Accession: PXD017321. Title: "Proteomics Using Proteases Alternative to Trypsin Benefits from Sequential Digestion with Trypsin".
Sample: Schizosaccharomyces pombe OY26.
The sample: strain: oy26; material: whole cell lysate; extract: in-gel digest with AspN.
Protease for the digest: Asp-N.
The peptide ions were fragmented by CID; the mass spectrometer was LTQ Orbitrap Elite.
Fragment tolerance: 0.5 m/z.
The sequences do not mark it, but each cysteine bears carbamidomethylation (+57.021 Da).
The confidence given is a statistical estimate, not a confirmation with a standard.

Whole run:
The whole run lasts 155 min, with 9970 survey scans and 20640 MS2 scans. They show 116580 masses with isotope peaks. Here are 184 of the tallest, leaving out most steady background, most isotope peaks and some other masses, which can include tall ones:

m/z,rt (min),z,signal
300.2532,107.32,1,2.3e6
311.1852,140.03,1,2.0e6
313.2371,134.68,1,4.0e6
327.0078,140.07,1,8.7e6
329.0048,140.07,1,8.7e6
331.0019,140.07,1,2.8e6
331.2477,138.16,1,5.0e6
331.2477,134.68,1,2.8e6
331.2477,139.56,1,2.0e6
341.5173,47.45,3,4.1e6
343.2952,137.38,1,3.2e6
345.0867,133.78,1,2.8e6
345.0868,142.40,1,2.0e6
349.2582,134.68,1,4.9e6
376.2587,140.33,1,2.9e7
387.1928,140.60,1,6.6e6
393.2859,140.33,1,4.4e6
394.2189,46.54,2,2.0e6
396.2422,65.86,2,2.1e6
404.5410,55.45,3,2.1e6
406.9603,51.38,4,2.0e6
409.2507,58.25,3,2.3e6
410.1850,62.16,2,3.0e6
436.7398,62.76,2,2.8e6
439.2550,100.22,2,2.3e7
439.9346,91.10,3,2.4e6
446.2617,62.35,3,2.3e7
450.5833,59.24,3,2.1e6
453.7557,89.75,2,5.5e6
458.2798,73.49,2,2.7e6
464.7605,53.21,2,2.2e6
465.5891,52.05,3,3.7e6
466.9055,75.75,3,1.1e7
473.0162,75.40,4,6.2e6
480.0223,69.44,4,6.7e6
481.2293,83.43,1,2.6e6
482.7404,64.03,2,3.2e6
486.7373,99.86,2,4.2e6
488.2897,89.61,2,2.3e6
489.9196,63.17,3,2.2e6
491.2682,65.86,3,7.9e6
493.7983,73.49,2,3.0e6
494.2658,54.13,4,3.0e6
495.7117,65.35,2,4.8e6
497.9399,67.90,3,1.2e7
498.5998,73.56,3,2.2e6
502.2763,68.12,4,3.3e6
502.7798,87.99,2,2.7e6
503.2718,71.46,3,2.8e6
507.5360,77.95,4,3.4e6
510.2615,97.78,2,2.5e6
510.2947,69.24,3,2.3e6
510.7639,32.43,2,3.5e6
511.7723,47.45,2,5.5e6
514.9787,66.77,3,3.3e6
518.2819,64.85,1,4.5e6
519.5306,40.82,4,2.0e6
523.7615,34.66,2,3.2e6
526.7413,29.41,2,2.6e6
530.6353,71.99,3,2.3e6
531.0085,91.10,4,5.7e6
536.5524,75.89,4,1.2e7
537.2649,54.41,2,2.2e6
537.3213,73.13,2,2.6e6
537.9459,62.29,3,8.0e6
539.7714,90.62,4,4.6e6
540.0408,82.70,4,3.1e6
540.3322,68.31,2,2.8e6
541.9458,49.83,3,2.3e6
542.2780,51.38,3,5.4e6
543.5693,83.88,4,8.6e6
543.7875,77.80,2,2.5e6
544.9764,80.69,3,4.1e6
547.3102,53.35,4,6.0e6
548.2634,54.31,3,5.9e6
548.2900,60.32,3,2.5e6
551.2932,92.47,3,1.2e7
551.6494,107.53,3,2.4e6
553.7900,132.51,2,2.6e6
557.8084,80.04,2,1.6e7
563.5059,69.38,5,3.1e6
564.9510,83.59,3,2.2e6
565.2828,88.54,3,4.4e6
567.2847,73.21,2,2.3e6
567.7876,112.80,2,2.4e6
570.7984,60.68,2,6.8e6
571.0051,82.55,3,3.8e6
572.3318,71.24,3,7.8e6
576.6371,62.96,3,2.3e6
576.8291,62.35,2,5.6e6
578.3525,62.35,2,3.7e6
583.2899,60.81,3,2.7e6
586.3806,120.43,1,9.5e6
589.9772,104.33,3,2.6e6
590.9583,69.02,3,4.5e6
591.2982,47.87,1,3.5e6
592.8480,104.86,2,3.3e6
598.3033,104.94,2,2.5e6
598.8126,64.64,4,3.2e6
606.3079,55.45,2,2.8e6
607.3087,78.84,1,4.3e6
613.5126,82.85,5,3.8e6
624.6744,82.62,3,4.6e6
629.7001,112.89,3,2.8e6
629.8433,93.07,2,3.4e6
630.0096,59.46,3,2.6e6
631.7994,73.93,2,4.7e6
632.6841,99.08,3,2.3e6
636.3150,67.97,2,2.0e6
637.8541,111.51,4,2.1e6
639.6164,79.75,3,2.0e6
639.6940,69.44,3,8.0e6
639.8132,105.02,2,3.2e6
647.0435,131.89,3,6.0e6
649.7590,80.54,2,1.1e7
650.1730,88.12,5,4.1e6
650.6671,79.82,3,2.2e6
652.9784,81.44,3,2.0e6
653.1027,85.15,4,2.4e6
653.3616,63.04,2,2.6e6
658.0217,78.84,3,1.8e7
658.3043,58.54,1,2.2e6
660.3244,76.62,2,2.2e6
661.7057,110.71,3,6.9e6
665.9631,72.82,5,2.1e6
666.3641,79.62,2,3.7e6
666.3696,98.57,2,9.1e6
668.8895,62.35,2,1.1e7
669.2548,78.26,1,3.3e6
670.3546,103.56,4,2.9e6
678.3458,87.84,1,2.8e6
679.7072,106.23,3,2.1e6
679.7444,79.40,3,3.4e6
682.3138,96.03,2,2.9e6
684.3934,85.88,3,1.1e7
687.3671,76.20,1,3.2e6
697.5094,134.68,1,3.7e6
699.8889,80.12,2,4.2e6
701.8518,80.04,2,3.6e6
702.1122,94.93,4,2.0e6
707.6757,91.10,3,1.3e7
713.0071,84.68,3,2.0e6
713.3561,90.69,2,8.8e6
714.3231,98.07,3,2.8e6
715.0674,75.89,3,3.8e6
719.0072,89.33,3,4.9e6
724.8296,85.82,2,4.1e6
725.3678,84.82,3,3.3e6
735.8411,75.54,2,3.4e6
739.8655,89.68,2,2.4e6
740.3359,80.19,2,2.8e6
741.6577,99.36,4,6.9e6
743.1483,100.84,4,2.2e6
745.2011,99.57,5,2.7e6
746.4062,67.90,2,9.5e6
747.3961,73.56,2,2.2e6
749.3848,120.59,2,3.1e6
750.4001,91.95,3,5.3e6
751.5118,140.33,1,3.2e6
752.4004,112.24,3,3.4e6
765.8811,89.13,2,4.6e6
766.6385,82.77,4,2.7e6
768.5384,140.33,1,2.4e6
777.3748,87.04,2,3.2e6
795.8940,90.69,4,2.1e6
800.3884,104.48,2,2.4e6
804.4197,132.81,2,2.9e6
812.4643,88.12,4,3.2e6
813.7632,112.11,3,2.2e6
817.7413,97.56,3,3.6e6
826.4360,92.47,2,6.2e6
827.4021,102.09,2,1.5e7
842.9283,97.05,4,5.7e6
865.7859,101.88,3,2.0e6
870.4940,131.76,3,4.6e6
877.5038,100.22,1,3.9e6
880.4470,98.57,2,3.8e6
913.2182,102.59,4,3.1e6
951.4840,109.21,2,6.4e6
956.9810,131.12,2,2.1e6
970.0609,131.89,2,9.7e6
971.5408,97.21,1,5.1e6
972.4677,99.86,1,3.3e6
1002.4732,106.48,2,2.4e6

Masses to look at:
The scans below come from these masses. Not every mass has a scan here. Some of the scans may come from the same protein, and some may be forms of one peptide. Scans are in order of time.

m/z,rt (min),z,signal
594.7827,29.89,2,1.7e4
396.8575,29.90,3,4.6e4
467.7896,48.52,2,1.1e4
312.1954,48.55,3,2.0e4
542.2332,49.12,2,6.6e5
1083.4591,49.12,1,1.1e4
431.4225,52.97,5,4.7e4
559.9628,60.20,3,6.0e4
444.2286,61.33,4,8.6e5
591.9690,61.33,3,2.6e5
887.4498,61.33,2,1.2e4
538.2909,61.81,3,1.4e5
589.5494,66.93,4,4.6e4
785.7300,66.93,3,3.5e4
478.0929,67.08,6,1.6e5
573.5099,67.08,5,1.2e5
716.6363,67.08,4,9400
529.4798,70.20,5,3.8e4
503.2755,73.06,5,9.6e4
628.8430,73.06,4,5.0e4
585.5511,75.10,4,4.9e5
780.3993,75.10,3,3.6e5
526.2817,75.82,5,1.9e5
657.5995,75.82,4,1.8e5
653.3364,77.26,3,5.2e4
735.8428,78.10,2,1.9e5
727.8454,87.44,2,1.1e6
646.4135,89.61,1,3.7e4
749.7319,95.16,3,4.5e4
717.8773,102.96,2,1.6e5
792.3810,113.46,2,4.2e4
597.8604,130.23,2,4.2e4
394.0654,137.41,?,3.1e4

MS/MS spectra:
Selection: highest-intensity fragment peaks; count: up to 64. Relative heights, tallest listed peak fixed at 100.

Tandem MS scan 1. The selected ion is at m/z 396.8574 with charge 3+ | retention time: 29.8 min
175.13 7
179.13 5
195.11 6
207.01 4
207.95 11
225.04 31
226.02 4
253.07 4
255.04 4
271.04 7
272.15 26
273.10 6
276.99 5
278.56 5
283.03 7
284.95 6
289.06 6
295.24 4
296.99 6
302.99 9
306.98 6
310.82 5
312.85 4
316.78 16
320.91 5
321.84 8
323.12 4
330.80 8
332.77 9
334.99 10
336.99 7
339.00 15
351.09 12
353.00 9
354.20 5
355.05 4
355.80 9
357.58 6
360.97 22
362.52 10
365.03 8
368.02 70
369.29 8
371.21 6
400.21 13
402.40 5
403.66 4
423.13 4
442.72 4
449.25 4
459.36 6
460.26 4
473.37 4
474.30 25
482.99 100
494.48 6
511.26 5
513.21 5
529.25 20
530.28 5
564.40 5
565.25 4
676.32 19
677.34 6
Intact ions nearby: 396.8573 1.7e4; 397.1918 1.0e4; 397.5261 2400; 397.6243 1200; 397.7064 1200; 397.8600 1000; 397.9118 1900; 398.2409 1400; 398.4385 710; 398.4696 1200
Peak labels: 175.13 y1, 272.15 y2, 400.21 y3, 529.25 y4, 676.32 y5, 482.99 y7 2+, 368.02 y8 3+, 225.04 b2, 513.21 b4, 321.84 b5-H2O 2+, 339.00 y5 2+ or b8 3+, 530.28 y4 isotope, 677.34 y5 isotope
Plausible peptides:
1. SHCKFEQPR	0.99
From: Large ribosomal subunit protein uL3A (rpl301, P40372) (or a close relative)

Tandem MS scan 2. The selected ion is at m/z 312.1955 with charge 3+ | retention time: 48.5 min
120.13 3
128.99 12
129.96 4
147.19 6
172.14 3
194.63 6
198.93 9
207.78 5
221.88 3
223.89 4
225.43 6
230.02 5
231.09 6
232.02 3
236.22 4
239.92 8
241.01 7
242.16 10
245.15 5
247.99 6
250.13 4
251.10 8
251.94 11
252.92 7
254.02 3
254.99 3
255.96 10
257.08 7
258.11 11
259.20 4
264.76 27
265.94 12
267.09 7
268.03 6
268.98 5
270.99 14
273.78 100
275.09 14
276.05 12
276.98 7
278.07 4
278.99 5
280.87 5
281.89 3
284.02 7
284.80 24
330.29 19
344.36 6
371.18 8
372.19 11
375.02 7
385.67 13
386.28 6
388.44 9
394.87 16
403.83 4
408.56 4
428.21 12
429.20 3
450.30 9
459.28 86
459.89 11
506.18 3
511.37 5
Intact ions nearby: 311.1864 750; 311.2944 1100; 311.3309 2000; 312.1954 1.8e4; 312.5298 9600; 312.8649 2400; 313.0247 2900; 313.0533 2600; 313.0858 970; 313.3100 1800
Peak labels: 147.19 y1, 275.09 y2, 273.78 y5 2+, 330.29 y6 2+, 372.19 b3-NH3, 258.11 b2-H2O or y2-NH3, 371.18 b3-H2O or y3-NH3, 394.87 b7 2+ or y7-H2O 2+
Plausible peptides:
1. QFLGTLKK	0.99
From: Large ribosomal subunit protein uL3A (rpl301, P40372) (or a close relative)

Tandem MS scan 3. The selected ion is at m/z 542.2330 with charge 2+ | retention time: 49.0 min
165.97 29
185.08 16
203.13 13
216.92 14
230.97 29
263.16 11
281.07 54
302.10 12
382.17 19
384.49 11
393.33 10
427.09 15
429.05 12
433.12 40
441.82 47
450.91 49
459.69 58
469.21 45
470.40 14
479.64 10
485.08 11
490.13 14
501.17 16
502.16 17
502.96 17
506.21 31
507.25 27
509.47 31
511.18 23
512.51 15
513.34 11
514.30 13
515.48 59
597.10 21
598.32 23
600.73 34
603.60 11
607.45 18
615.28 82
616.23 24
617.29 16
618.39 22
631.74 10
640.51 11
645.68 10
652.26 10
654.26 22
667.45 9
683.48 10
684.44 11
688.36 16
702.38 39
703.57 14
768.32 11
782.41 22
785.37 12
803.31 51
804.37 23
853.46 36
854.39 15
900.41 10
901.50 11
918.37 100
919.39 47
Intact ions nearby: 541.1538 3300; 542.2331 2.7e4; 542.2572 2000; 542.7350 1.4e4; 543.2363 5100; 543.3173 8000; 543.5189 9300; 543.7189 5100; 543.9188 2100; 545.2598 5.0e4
Peak labels: 165.97 y1, 281.07 y2, 382.17 y3, 469.21 y4, 654.26 y6, 782.41 y7, 853.46 y8, 230.97 b2, 302.10 b3, 615.28 b6, 702.38 b7, 803.31 b8, 918.37 b9, 459.69 b9 2+, 785.37 b8-H2O, 900.41 b9-H2O, 203.13 a2, 470.40 y4 isotope, 616.23 b6 isotope, 703.57 b7 isotope, 804.37 b8 isotope, 854.39 y8 isotope, 919.39 b9 isotope
Plausible peptides:
1. DDAKNASTDF	0.99
From: Large ribosomal subunit protein uL3A (rpl301, P40372) (or a close relative)

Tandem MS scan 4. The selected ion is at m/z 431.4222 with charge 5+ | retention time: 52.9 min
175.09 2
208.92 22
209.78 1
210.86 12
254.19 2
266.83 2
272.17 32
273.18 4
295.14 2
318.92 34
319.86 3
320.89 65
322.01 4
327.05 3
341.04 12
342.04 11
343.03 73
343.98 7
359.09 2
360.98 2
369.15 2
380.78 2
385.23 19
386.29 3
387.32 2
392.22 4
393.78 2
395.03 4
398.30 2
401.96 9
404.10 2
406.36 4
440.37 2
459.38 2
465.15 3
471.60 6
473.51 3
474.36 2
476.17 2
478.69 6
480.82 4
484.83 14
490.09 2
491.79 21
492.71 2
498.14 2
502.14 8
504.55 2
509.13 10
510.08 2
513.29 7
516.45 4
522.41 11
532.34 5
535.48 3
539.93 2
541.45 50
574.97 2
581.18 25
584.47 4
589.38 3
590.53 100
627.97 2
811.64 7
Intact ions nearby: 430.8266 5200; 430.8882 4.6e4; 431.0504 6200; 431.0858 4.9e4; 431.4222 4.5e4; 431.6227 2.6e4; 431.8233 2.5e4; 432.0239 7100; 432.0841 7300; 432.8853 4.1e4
Peak labels: 272.17 y2, 385.23 y3, 532.34 y4, 266.83 y4 2+, 589.38 y5, 513.29 b4, 484.83 b12 3+, 522.41 b13 3+, 541.45 b14 3+, 590.53 y15 3+ or b15 3+, 386.29 y3 isotope
Plausible peptides:
1. SHCKFEQPRHGSLGFLPR	0.99
From: Large ribosomal subunit protein uL3A (rpl301, P40372) (or a close relative)

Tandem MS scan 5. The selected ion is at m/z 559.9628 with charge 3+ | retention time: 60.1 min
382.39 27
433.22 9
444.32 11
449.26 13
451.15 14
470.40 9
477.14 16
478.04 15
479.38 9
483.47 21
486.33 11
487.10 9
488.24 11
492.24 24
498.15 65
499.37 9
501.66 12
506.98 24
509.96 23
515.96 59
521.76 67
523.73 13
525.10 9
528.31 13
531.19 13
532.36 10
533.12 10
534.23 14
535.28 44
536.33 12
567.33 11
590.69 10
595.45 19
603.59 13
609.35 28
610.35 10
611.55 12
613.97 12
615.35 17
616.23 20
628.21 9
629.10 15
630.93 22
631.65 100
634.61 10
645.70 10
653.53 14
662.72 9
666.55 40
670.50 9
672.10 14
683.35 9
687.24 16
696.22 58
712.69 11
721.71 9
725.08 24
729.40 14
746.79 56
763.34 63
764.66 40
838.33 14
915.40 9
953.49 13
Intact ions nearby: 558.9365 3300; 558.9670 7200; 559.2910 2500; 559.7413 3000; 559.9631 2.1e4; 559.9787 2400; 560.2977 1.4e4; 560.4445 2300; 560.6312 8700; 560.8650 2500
Peak labels: 535.28 y5, 666.55 y6, 763.34 y7, 382.39 y7 2+, 567.33 y10 2+, 631.65 y11 2+, 696.22 y12 2+, 746.79 y13 2+, 521.76 y14 3+, 915.40 b8, 506.98 b9 2+, 683.35 b6-H2O, 536.33 y5 isotope
Plausible peptides:
1. DATEKRITPMGGFVR	0.99
From: Large ribosomal subunit protein uL3A (rpl301, P40372) (or a close relative)

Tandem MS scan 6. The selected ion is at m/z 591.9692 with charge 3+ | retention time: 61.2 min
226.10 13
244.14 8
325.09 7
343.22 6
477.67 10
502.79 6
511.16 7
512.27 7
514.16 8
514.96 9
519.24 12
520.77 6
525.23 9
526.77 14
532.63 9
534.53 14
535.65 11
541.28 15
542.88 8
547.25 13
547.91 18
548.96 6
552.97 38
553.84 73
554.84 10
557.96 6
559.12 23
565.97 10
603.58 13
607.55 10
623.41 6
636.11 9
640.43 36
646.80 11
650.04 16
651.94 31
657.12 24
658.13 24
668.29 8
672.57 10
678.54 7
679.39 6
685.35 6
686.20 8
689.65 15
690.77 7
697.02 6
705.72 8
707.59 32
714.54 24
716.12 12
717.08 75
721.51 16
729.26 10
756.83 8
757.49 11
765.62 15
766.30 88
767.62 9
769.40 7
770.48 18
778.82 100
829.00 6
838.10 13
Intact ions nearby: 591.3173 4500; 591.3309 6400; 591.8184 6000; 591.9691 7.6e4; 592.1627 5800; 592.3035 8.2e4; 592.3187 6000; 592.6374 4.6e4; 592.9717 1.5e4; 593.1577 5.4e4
Peak labels: 623.41 y5, 559.12 y9 2+, 651.94 y10 2+, 766.30 y12 2+, 553.84 y13 3+, 244.14 b2, 343.22 b3, 658.13 b5, 729.26 b6, 650.04 b10 2+, 714.54 b11 2+, 778.82 b12 2+, 829.00 b13 2+, 552.97 b13 3+, 226.10 b2-H2O
Plausible peptides:
1. DKVEWAREHFEKTV	0.99
From: Large ribosomal subunit protein uL3A (rpl301, P40372) (or a close relative)

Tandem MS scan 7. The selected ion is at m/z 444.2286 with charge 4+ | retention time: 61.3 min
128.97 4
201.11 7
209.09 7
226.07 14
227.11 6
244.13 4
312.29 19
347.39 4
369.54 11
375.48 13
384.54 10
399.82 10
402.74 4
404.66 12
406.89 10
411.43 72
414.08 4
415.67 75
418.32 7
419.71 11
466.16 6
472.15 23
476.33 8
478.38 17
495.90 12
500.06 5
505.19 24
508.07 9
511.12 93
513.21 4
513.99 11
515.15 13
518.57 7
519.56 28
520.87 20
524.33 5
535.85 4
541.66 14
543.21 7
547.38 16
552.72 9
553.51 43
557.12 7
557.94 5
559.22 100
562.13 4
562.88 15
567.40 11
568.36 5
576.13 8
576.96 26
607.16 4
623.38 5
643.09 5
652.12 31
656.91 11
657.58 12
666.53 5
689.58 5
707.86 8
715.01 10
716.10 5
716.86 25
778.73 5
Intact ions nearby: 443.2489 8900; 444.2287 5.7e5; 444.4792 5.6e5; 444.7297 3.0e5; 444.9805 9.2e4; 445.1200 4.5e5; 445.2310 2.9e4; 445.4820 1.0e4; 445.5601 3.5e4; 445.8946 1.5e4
Same neutral mass as scan 6, in a different charge state and at about the same time. Recurring here: that scan's b2, y5, y9 2+ and y10 2+.
Peak labels: 347.39 y3, 476.33 y4, 623.38 y5, 312.29 y5 2+, 559.22 y9 2+, 652.12 y10 2+, 511.12 y12 3+, 244.13 b2, 472.15 b4, 508.07 b8 2+, 576.13 b9 2+, 519.56 b12 3+, 201.11 y2-H2O, 226.07 b2-H2O, 567.40 b9-H2O 2+
Plausible peptides:
1. DKVEWAREHFEKTV	0.99
From: Large ribosomal subunit protein uL3A (rpl301, P40372) (or a close relative)

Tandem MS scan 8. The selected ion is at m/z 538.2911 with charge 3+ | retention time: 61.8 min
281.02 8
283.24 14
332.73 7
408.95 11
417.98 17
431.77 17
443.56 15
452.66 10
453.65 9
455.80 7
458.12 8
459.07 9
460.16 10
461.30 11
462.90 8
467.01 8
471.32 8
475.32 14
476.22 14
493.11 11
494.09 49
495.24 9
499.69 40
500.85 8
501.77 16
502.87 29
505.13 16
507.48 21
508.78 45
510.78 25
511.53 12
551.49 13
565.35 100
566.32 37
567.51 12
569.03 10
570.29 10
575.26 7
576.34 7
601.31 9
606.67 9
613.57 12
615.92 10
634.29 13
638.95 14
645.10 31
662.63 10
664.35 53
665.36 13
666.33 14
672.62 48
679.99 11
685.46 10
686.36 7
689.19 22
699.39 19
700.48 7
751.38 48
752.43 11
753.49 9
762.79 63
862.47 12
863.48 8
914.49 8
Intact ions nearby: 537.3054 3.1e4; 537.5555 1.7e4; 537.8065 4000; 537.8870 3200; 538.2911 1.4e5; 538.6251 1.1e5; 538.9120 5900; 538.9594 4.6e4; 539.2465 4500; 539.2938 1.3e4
Peak labels: 565.35 y5, 283.24 y5 2+, 664.35 y6, 332.73 y6 2+, 751.38 y7, 914.49 y8, 685.46 y12 2+, 471.32 b4, 570.29 b5, 699.39 b6, 862.47 b7, 431.77 b7 2+, 475.32 b8 2+, 762.79 b13 2+, 508.78 b13 3+, 679.99 b12-H2O 2+, 494.09 y4 or y13-H2O 3+, 566.32 y5 isotope, 665.36 y6 isotope, 700.48 b6 isotope, 752.43 y7 isotope, 863.48 b7 isotope
Plausible peptides:
1. DKKVVEYSVAKEFA	0.99
From: GTP-binding protein ypt1 (ypt1, P11620)

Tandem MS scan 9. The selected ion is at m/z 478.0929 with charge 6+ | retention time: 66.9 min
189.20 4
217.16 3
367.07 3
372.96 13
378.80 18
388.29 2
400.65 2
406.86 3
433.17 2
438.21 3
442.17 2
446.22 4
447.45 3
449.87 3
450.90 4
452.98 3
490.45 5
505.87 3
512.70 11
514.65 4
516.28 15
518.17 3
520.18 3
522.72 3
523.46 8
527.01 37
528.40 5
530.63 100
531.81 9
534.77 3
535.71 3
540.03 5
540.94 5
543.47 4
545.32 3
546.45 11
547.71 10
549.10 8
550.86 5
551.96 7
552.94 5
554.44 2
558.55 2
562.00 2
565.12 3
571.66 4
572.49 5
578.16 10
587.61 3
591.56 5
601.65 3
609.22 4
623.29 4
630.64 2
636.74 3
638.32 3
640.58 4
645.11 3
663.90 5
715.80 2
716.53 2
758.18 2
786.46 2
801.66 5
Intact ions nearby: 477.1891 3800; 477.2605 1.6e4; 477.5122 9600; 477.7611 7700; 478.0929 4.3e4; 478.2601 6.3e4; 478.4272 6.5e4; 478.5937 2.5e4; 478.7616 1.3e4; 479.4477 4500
Peak labels: 388.29 y3, 546.45 y5, 217.16 b2
Plausible peptides:
1. DTASKFGHGRFQTPAEAKQFLGTLKK	0.90
From: Large ribosomal subunit protein uL3A (rpl301, P40372) (or a close relative)

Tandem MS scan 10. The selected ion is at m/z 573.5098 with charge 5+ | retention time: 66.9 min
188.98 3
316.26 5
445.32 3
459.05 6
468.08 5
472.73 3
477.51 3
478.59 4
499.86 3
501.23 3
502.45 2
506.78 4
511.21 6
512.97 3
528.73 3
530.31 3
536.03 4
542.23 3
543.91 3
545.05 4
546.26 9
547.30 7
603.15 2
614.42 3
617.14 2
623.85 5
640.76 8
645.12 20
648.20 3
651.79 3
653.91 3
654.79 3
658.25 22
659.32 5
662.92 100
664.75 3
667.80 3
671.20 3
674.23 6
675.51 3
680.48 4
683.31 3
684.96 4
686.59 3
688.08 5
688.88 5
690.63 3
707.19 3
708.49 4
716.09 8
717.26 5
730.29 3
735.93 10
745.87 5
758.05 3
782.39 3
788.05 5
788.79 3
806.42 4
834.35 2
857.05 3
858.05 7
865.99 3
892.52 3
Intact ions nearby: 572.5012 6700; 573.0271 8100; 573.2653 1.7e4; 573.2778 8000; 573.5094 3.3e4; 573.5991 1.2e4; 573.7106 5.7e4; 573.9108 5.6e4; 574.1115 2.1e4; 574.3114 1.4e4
Peak labels: 546.26 y5, 806.42 y7, 716.09 y13 2+, 735.93 b20 3+, 188.98 a2
Plausible peptides:
1. DTASKFGHGRFQTPAEAKQFLGTLKK	0.99
From: Large ribosomal subunit protein uL3A (rpl301, P40372) (or a close relative)

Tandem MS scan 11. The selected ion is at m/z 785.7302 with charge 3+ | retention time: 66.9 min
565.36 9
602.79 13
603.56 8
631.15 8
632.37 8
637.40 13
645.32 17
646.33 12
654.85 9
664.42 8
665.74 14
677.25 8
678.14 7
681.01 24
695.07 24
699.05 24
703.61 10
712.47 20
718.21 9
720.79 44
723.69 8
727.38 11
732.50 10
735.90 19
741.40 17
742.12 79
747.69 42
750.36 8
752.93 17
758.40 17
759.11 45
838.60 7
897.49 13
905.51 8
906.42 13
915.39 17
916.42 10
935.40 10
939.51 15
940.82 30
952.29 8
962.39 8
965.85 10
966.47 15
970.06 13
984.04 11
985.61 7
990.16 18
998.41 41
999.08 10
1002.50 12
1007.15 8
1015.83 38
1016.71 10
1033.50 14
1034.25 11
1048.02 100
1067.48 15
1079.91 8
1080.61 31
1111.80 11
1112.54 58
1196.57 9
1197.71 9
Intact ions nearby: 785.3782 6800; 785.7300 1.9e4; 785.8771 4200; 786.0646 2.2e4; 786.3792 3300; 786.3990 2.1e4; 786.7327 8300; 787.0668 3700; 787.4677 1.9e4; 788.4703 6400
Relative to scan 5, this peptide measures about 677.30 Da heavier. Recurring here: scan 5's b8. Moved by the same mass, divided by the ion's charge: scan 5's y7 2+ to 720.79 (y13 2+ here), y11 2+ to 970.06 (y17 2+ here), y14 3+ to 747.69 (y20 3+ here).
Peak labels: 935.40 y8, 1196.57 y11, 720.79 y13 2+, 970.06 y17 2+, 747.69 y20 3+, 915.39 b8, 637.40 b12 2+, 838.60 b15 2+, 998.41 b18 2+, 1048.02 b19 2+, 1112.54 b20 2+, 742.12 b20 3+, 916.42 b8 isotope, 1197.71 y11 isotope
Plausible peptides:
1. DATEKRITPM(+15.99)GGFVRYGVVEN	0.99
From: Large ribosomal subunit protein uL3A (rpl301, P40372) (or a close relative)

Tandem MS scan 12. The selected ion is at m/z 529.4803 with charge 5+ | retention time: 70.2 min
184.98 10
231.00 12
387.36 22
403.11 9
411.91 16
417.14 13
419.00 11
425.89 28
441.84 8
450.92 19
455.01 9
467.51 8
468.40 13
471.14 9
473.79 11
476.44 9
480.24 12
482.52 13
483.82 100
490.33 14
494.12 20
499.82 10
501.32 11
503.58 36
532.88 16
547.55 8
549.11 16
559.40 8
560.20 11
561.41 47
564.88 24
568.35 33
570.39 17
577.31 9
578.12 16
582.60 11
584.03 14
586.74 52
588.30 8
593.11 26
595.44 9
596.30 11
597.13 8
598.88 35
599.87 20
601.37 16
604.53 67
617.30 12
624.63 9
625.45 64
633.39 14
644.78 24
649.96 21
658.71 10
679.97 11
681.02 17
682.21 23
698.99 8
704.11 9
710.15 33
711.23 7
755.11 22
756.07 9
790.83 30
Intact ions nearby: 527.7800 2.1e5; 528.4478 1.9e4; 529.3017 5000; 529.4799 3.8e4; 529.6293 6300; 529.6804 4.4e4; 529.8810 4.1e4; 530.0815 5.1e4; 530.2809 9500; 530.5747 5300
Peak labels: 387.36 y3, 625.45 y5, 755.11 y13 2+, 503.58 y13 3+, 561.41 y15 3+, 598.88 y16 3+, 710.15 y19 3+, 231.00 b2, 425.89 b8 2+, 482.52 b9 2+, 532.88 b10 2+, 568.35 b11 2+, 441.84 y8-H2O 2+, 559.40 b11-H2O 2+, 596.30 b6-H2O or y10 2+
Plausible peptides:
1. DDASKPVHLTAFLGYKAGM(+15.99)THIVR	0.99
From: Large ribosomal subunit protein uL3A (rpl301, P40372) (or a close relative)

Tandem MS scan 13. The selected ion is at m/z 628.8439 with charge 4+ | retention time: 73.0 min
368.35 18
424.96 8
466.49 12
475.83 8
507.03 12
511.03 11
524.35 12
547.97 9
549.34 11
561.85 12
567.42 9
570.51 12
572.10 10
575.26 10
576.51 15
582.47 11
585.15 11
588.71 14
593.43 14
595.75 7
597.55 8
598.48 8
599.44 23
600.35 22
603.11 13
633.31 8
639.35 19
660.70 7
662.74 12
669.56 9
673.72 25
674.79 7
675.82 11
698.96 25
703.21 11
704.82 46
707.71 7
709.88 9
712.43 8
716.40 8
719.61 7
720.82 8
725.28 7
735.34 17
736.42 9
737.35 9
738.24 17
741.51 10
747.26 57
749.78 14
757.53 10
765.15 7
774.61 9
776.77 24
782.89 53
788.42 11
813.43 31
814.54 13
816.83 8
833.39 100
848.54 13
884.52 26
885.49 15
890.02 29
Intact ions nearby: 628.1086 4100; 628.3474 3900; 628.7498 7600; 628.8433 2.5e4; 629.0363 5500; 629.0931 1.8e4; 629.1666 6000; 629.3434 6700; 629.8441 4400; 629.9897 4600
Peak labels: 524.35 y4, 813.43 y7, 884.52 y8, 782.89 y14 2+, 833.39 y15 2+, 704.82 y19 3+, 735.34 b7, 368.35 b7 2+, 848.54 b8, 424.96 b8 2+, 511.03 b10 2+, 669.56 b13 2+, 736.42 b7 isotope, 814.54 y7 isotope, 885.49 y8 isotope
Plausible peptides:
1. DASKPVHLTAFLGYKAGMTHIVR	0.99
From: Large ribosomal subunit protein uL3A (rpl301, P40372) (or a close relative)

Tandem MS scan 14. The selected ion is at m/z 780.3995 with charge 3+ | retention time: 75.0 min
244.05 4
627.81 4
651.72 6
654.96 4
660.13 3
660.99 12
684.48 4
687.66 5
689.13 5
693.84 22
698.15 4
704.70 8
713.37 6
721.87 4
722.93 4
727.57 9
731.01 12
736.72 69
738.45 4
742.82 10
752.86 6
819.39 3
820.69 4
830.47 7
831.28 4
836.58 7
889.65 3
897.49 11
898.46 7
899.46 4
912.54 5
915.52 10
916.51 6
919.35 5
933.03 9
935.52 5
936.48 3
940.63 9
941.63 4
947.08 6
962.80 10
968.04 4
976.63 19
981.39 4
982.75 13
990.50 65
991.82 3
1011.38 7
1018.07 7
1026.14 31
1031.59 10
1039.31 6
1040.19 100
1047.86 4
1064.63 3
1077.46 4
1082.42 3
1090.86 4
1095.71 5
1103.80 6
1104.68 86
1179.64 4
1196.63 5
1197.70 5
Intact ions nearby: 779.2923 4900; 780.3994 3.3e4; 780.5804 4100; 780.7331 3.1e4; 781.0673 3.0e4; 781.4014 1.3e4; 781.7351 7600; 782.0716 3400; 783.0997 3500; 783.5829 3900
Compared with scan 11, the neutral mass is about 15.99 Da lighter. Recurring here: scan 11's b8, y8 and y11. Shifted by that mass, divided by the ion's charge: that scan's b15 2+ to 830.47, b18 2+ to 990.50, b20 3+ to 736.72.
Peak labels: 836.58 y7, 935.52 y8, 1082.42 y9, 1196.63 y11, 1026.14 y18 2+, 915.52 b8, 830.47 b15 2+, 940.63 b17 2+, 990.50 b18 2+, 736.72 b20 3+, 244.05 y2-H2O, 1064.63 y9-H2O, 897.49 b8-H2O, 693.84 b13-H2O 2+ or b19 3+, 916.51 b8 isotope, 936.48 y8 isotope
Plausible peptides:
1. DATEKRITPMGGFVRYGVVEN	0.99
From: Large ribosomal subunit protein uL3A (rpl301, P40372) (or a close relative)

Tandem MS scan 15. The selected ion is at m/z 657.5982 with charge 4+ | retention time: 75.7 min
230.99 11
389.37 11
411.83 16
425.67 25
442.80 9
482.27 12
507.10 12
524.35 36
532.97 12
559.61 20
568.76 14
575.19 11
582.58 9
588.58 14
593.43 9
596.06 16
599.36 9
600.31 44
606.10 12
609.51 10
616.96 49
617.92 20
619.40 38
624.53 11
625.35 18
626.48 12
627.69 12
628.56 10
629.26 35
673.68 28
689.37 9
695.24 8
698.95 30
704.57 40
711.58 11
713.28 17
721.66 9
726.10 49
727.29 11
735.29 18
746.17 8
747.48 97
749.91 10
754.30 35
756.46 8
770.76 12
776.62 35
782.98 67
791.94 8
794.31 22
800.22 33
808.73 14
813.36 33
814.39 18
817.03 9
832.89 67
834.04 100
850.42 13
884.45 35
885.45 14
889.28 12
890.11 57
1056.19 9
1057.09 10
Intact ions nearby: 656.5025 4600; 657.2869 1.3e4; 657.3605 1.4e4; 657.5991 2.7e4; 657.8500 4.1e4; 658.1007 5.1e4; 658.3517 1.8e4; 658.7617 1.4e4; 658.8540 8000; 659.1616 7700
Relative to scan 12, the neutral mass is about 16.00 Da lighter. Shared peaks include that scan's b2, b8 2+, b9 2+, b10 2+ and y5. Shifted by that mass, divided by the ion's charge: that scan's y19 3+ to 704.57.
Peak labels: 524.35 y4, 625.35 y5, 756.46 y6, 813.36 y7, 884.45 y8, 442.80 y8 2+, 616.96 y11 2+, 673.68 y12 2+, 832.89 y15 2+, 1056.19 y19 2+, 704.57 y19 3+, 230.99 b2, 713.28 b7, 850.42 b8, 425.67 b8 2+, 482.27 b9 2+, 532.97 b10 2+, 808.73 b15 2+, 695.24 b7-H2O, 814.39 y7 isotope, 885.45 y8 isotope
Plausible peptides:
1. DDASKPVHLTAFLGYKAGMTHIVR	0.99
From: Large ribosomal subunit protein uL3A (rpl301, P40372) (or a close relative)

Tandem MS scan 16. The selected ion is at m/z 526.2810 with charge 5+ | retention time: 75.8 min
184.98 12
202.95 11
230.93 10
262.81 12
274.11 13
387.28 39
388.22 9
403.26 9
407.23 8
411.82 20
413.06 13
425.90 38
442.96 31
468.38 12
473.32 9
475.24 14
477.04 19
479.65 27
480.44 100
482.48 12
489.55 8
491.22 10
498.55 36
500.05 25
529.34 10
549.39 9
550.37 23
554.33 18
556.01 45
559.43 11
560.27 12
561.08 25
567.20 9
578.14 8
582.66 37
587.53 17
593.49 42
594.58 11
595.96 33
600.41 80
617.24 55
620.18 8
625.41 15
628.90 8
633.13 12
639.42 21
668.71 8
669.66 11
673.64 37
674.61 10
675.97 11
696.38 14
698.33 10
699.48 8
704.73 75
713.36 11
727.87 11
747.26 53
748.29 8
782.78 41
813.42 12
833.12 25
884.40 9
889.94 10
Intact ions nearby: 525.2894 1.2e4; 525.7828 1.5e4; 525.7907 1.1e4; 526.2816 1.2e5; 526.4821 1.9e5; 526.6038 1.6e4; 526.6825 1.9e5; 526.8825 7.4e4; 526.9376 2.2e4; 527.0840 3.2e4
The same neutral mass as scan 15, at another charge and at about the same time. Recurring here: scan 15's b9 2+, y5, y7, y8, y8 2+, y12 2+, y15 2+ and y19 3+.
Peak labels: 387.28 y3, 262.81 y4 2+, 625.41 y5, 813.42 y7, 884.40 y8, 442.96 y8 2+, 673.64 y12 2+, 498.55 y13 3+, 782.78 y14 2+, 833.12 y15 2+, 556.01 y15 3+, 593.49 y16 3+, 704.73 y19 3+, 230.93 b2, 713.36 b7, 425.90 b8 2+, 482.48 b9 2+, 698.33 b13 2+, 668.71 b19 3+, 274.11 y2 or a3, 747.26 y13 2+ or y20 3+, 388.22 y3 isotope
Plausible peptides:
1. DDASKPVHLTAFLGYKAGMTHIVR	0.99
From: Large ribosomal subunit protein uL3A (rpl301, P40372) (or a close relative)

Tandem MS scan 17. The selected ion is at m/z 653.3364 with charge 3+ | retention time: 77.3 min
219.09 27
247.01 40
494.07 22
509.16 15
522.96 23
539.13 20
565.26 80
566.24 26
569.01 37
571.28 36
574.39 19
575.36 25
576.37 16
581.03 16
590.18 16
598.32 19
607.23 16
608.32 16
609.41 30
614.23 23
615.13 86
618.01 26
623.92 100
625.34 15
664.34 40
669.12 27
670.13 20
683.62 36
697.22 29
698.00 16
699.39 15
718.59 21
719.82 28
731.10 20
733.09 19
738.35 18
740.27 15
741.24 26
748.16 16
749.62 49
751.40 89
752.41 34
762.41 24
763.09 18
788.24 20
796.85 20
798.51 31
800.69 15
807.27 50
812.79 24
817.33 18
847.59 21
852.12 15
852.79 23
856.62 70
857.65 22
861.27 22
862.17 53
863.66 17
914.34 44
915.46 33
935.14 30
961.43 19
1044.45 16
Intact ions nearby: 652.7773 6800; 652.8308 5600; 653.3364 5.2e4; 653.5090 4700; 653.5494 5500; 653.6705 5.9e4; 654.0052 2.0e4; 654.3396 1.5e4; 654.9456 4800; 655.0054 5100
Relative to scan 8, this peptide measures about 345.14 Da heavier. The peaks in common include scan 8's y5, y6, y7 and y8. Shifted by that mass, divided by the ion's charge: scan 8's b6 to 1044.45 (b9 here), b13 2+ to 935.14 (b16 2+ here), b13 3+ to 623.92 (b16 3+ here).
Peak labels: 565.26 y5, 664.34 y6, 751.40 y7, 914.34 y8, 749.62 y13 2+, 807.27 y14 2+, 856.62 y15 2+, 615.13 y16 3+, 247.01 b2, 1044.45 b9, 522.96 b9 2+, 733.09 b13 2+, 796.85 b14 2+, 935.14 b16 2+, 623.92 b16 3+, 219.09 a2 or y2-H2O, 566.24 y5 isotope, 752.41 y7 isotope
Plausible peptides:
1. DMVDKKVVEYSVAKEFA	0.99
From: GTP-binding protein ypt1 (ypt1, P11620)

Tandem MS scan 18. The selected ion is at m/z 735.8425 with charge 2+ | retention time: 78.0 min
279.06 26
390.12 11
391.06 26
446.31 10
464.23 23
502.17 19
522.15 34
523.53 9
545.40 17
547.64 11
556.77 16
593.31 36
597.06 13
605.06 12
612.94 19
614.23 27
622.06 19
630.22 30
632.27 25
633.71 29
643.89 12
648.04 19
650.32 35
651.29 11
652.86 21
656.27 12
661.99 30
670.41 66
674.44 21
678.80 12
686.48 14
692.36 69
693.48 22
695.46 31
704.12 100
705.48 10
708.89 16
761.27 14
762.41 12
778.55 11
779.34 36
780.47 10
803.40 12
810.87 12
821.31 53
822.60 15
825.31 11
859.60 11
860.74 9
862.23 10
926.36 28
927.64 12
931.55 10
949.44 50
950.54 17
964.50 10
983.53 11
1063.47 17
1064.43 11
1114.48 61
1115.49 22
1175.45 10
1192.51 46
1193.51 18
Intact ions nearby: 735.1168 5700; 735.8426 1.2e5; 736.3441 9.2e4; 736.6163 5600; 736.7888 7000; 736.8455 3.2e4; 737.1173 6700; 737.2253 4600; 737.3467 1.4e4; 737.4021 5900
Peak labels: 279.06 y2, 522.15 y4, 650.32 y5, 779.34 y6, 926.36 y7, 1114.48 y9, 545.40 b5, 692.36 b6, 821.31 b7, 949.44 b8, 1063.47 b9, 1192.51 b10, 670.41 b11 2+, 390.12 y3-H2O, 632.27 y5-H2O, 761.27 y6-H2O, 803.40 b7-H2O, 1175.45 b10-NH3, 651.29 y5 isotope, 693.48 b6 isotope, 780.47 y6 isotope, 950.54 b8 isotope, 1064.43 b9 isotope, 1115.49 y9 isotope, 1193.51 b10 isotope
Plausible peptides:
1. DIKSTFEQNEM(+15.99)I	0.99
From: Large ribosomal subunit protein uL3A (rpl301, P40372) (or a close relative)

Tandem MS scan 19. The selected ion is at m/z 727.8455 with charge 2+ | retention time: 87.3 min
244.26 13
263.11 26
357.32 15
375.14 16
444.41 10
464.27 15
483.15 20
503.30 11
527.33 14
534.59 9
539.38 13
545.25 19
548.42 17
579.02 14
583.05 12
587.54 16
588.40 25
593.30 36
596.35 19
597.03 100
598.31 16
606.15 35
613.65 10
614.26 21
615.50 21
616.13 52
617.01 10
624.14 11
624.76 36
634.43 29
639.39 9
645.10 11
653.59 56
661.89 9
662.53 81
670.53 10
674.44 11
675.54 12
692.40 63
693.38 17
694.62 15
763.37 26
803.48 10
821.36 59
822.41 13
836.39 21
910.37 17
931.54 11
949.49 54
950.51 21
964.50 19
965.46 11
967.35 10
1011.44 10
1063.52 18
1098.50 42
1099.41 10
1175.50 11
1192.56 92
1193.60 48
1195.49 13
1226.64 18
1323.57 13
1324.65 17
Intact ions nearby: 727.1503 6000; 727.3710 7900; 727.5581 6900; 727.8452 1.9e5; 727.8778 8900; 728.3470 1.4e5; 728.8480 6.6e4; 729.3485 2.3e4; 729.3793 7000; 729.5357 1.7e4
Relative to scan 18, this peptide measures about 15.99 Da lighter. Shared peaks include that scan's b5, b6, b7, b8, b9 and b10. Shifted by that mass, divided by the ion's charge: scan 18's b11 2+ to 662.53, y2 to 263.11, y5 to 634.43, y6 to 763.37, y7 to 910.37.
Peak labels: 263.11 y2, 634.43 y5, 763.37 y6, 910.37 y7, 1011.44 y8, 1098.50 y9, 1226.64 y10, 670.53 y11 2+, 357.32 b3, 444.41 b4, 545.25 b5, 692.40 b6, 821.36 b7, 949.49 b8, 1063.52 b9, 1192.56 b10, 597.03 b10 2+, 1323.57 b11, 662.53 b11 2+, 527.33 b5-H2O, 674.44 b6-H2O, 803.48 b7-H2O, 931.54 b8-H2O, 1175.50 b10-NH3, 693.38 b6 isotope, 822.41 b7 isotope, 950.51 b8 isotope, 1099.41 y9 isotope, 1193.60 b10 isotope
Plausible peptides:
1. DIKSTFEQNEMI	0.99
From: Large ribosomal subunit protein uL3A (rpl301, P40372) (or a close relative)

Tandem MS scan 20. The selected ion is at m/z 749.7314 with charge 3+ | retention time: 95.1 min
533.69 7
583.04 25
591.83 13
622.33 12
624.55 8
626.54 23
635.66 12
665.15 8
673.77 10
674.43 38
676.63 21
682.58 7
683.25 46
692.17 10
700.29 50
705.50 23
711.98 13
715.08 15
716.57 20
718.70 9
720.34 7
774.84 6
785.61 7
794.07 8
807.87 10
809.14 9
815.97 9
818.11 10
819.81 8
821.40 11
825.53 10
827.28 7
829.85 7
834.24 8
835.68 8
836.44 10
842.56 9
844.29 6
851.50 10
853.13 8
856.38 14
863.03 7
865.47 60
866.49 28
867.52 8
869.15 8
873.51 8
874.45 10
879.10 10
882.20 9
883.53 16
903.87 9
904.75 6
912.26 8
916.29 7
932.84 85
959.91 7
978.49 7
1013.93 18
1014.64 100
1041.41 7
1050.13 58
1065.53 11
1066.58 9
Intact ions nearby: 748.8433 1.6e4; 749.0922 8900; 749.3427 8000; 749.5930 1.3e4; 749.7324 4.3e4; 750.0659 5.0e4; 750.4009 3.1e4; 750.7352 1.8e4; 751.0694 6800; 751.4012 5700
Peak labels: 865.47 y7, 978.49 y8, 1065.53 y9, 591.83 b11 2+, 635.66 b12 2+, 692.17 b13 2+, 932.84 b17 2+, 700.29 b19 3+, 583.04 y10 2+ or b11-H2O 2+, 622.33 y5-NH3 or b17 3+, 866.49 y7 isotope
Plausible peptides:
1. DLRQSTPIATVSLPERVYAM	0.90
From: Poly(A)+ RNA export protein (rae1, P41838)

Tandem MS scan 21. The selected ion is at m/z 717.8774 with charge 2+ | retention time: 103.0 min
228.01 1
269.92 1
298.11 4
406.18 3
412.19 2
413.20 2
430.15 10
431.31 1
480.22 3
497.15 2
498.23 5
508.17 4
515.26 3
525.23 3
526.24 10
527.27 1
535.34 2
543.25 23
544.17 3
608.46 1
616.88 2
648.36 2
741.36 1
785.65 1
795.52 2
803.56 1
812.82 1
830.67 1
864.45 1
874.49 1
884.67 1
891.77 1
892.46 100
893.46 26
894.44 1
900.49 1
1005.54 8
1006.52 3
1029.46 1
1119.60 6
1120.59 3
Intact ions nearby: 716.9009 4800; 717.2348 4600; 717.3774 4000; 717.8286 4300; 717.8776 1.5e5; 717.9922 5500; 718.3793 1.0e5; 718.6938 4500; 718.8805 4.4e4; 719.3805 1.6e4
Peak labels: 406.18 y4, 535.34 y5, 648.36 y6, 892.46 y8, 1005.54 y9, 1119.60 y10, 616.88 y11 2+, 430.15 b4, 543.25 b5, 900.49 b8, 1029.46 b9, 298.11 b3-H2O, 412.19 b4-H2O, 525.23 b5-H2O, 526.24 b5-NH3, 515.26 a5, 431.31 b4 isotope, 527.27 b5-NH3 isotope, 544.17 b5 isotope, 893.46 y8 isotope, 1006.52 y9 isotope, 1120.59 y10 isotope
Plausible peptides:
1. DSLNIPFLETSAK	0.99
From: GTP-binding protein ypt1 (ypt1, P11620)

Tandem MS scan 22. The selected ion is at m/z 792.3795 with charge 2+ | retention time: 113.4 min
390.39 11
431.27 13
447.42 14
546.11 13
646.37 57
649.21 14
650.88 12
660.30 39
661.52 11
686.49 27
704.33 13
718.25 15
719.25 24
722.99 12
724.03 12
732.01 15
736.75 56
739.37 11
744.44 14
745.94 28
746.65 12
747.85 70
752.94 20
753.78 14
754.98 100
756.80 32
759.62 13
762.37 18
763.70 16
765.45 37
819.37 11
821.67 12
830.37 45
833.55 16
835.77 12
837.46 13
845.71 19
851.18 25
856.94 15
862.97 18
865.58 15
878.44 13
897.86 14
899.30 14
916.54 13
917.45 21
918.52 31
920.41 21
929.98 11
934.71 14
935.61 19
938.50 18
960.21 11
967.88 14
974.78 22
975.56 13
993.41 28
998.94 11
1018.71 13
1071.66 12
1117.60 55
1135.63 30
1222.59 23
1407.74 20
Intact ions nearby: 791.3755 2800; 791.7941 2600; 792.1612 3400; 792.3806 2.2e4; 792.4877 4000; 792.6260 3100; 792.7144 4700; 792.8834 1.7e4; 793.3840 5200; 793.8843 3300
Peak labels: 837.46 y9, 938.50 y10, 390.39 b3, 447.42 b4, 646.37 b6, 935.61 b9, 1135.63 b11, 1222.59 b12, 1407.74 b14, 431.27 y5-H2O, 830.37 b8-H2O, 917.45 b9-H2O, 918.52 b9-NH3, 1117.60 b11-H2O
Plausible peptides:
1. (+42.01)-SLFGQATTSTVSNATG	0.99
From: Poly(A)+ RNA export protein (rae1, P41838)

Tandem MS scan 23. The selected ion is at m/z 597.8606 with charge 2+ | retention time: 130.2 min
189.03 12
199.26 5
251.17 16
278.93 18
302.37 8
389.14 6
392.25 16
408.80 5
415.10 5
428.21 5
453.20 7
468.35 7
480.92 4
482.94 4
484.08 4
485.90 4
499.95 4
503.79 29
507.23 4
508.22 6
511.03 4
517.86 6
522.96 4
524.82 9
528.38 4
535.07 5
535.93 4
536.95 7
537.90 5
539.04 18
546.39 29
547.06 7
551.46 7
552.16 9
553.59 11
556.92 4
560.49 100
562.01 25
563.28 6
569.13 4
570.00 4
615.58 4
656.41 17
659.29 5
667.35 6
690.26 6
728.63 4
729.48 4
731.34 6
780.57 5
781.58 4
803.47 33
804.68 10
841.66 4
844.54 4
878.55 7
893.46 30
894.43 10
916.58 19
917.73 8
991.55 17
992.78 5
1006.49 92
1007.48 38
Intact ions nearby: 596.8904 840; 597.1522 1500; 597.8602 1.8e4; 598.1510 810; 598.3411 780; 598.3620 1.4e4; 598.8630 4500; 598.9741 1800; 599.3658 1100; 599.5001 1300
Peak labels: 189.03 y2, 415.10 y4, 528.38 y5, 656.41 y6, 803.47 y7, 916.58 y8, 278.93 b2, 392.25 b3, 539.04 b4, 667.35 b5, 893.46 b7, 1006.49 b8, 503.79 b8 2+, 560.49 b9 2+, 251.17 a2, 894.43 b7 isotope, 917.73 y8 isotope, 1007.48 b8 isotope
Plausible peptides:
1. DYLFKLLLIG	0.99
From: GTP-binding protein ypt1 (ypt1, P11620)

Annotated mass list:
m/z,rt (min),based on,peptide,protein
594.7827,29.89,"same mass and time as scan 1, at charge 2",SHCKFEQPR,rpl301 (or a close relative)
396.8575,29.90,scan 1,SHCKFEQPR,rpl301 (or a close relative)
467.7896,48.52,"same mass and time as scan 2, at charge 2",QFLGTLKK,rpl301 (or a close relative)
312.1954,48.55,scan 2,QFLGTLKK,rpl301 (or a close relative)
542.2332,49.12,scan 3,DDAKNASTDF,rpl301 (or a close relative)
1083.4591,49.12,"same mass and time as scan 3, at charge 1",DDAKNASTDF,rpl301 (or a close relative)
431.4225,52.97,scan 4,SHCKFEQPRHGSLGFLPR,rpl301 (or a close relative)
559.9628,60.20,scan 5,DATEKRITPMGGFVR,rpl301 (or a close relative)
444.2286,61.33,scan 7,DKVEWAREHFEKTV,rpl301 (or a close relative)
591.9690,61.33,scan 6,DKVEWAREHFEKTV,rpl301 (or a close relative)
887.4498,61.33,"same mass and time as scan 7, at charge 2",DKVEWAREHFEKTV,rpl301 (or a close relative)
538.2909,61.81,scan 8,DKKVVEYSVAKEFA,ypt1
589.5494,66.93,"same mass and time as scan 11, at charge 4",DATEKRITPM(+15.99)GGFVRYGVVEN,rpl301 (or a close relative)
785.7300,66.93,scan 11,DATEKRITPM(+15.99)GGFVRYGVVEN,rpl301 (or a close relative)
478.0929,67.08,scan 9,DTASKFGHGRFQTPAEAKQFLGTLKK,rpl301 (or a close relative)
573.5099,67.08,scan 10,DTASKFGHGRFQTPAEAKQFLGTLKK,rpl301 (or a close relative)
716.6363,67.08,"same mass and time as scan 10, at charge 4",DTASKFGHGRFQTPAEAKQFLGTLKK,rpl301 (or a close relative)
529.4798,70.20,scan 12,DDASKPVHLTAFLGYKAGM(+15.99)THIVR,rpl301 (or a close relative)
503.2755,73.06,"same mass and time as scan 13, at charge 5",DASKPVHLTAFLGYKAGMTHIVR,rpl301 (or a close relative)
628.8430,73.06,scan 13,DASKPVHLTAFLGYKAGMTHIVR,rpl301 (or a close relative)
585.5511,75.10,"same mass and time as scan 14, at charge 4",DATEKRITPMGGFVRYGVVEN,rpl301 (or a close relative)
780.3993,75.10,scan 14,DATEKRITPMGGFVRYGVVEN,rpl301 (or a close relative)
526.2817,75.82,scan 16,DDASKPVHLTAFLGYKAGMTHIVR,rpl301 (or a close relative)
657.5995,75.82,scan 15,DDASKPVHLTAFLGYKAGMTHIVR,rpl301 (or a close relative)
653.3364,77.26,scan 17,DMVDKKVVEYSVAKEFA,ypt1
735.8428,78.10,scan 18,DIKSTFEQNEM(+15.99)I,rpl301 (or a close relative)
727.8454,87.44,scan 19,DIKSTFEQNEMI,rpl301 (or a close relative)
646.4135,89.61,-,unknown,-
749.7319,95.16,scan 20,DLRQSTPIATVSLPERVYAM,rae1
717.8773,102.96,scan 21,DSLNIPFLETSAK,ypt1
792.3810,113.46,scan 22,(+42.01)-SLFGQATTSTVSNATG,rae1
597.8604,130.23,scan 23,DYLFKLLLIG,ypt1
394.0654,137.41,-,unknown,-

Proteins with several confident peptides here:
- Scans 1, 2, 3, 4, 5, 6, 7, 9, 10, 11, 12, 13, 14, 15, 16, 18 and 19: 11 peptides of Large ribosomal subunit protein uL3A (rpl301, P40372). These scans cover residues 2-19, 35-58, 190-215, 289-319 and 360-385 of its 388 residues. Each could also come from a close relative.
- Scans 8, 17, 21 and 23: 4 peptides of GTP-binding protein ypt1 (ypt1, P11620). These scans cover residues 6-15 and 124-153 of its 203 residues.
- Scans 20 and 22: 2 peptides of Poly(A)+ RNA export protein (rae1, P41838). These scans cover residues 2-17 and 146-165 of its 352 residues.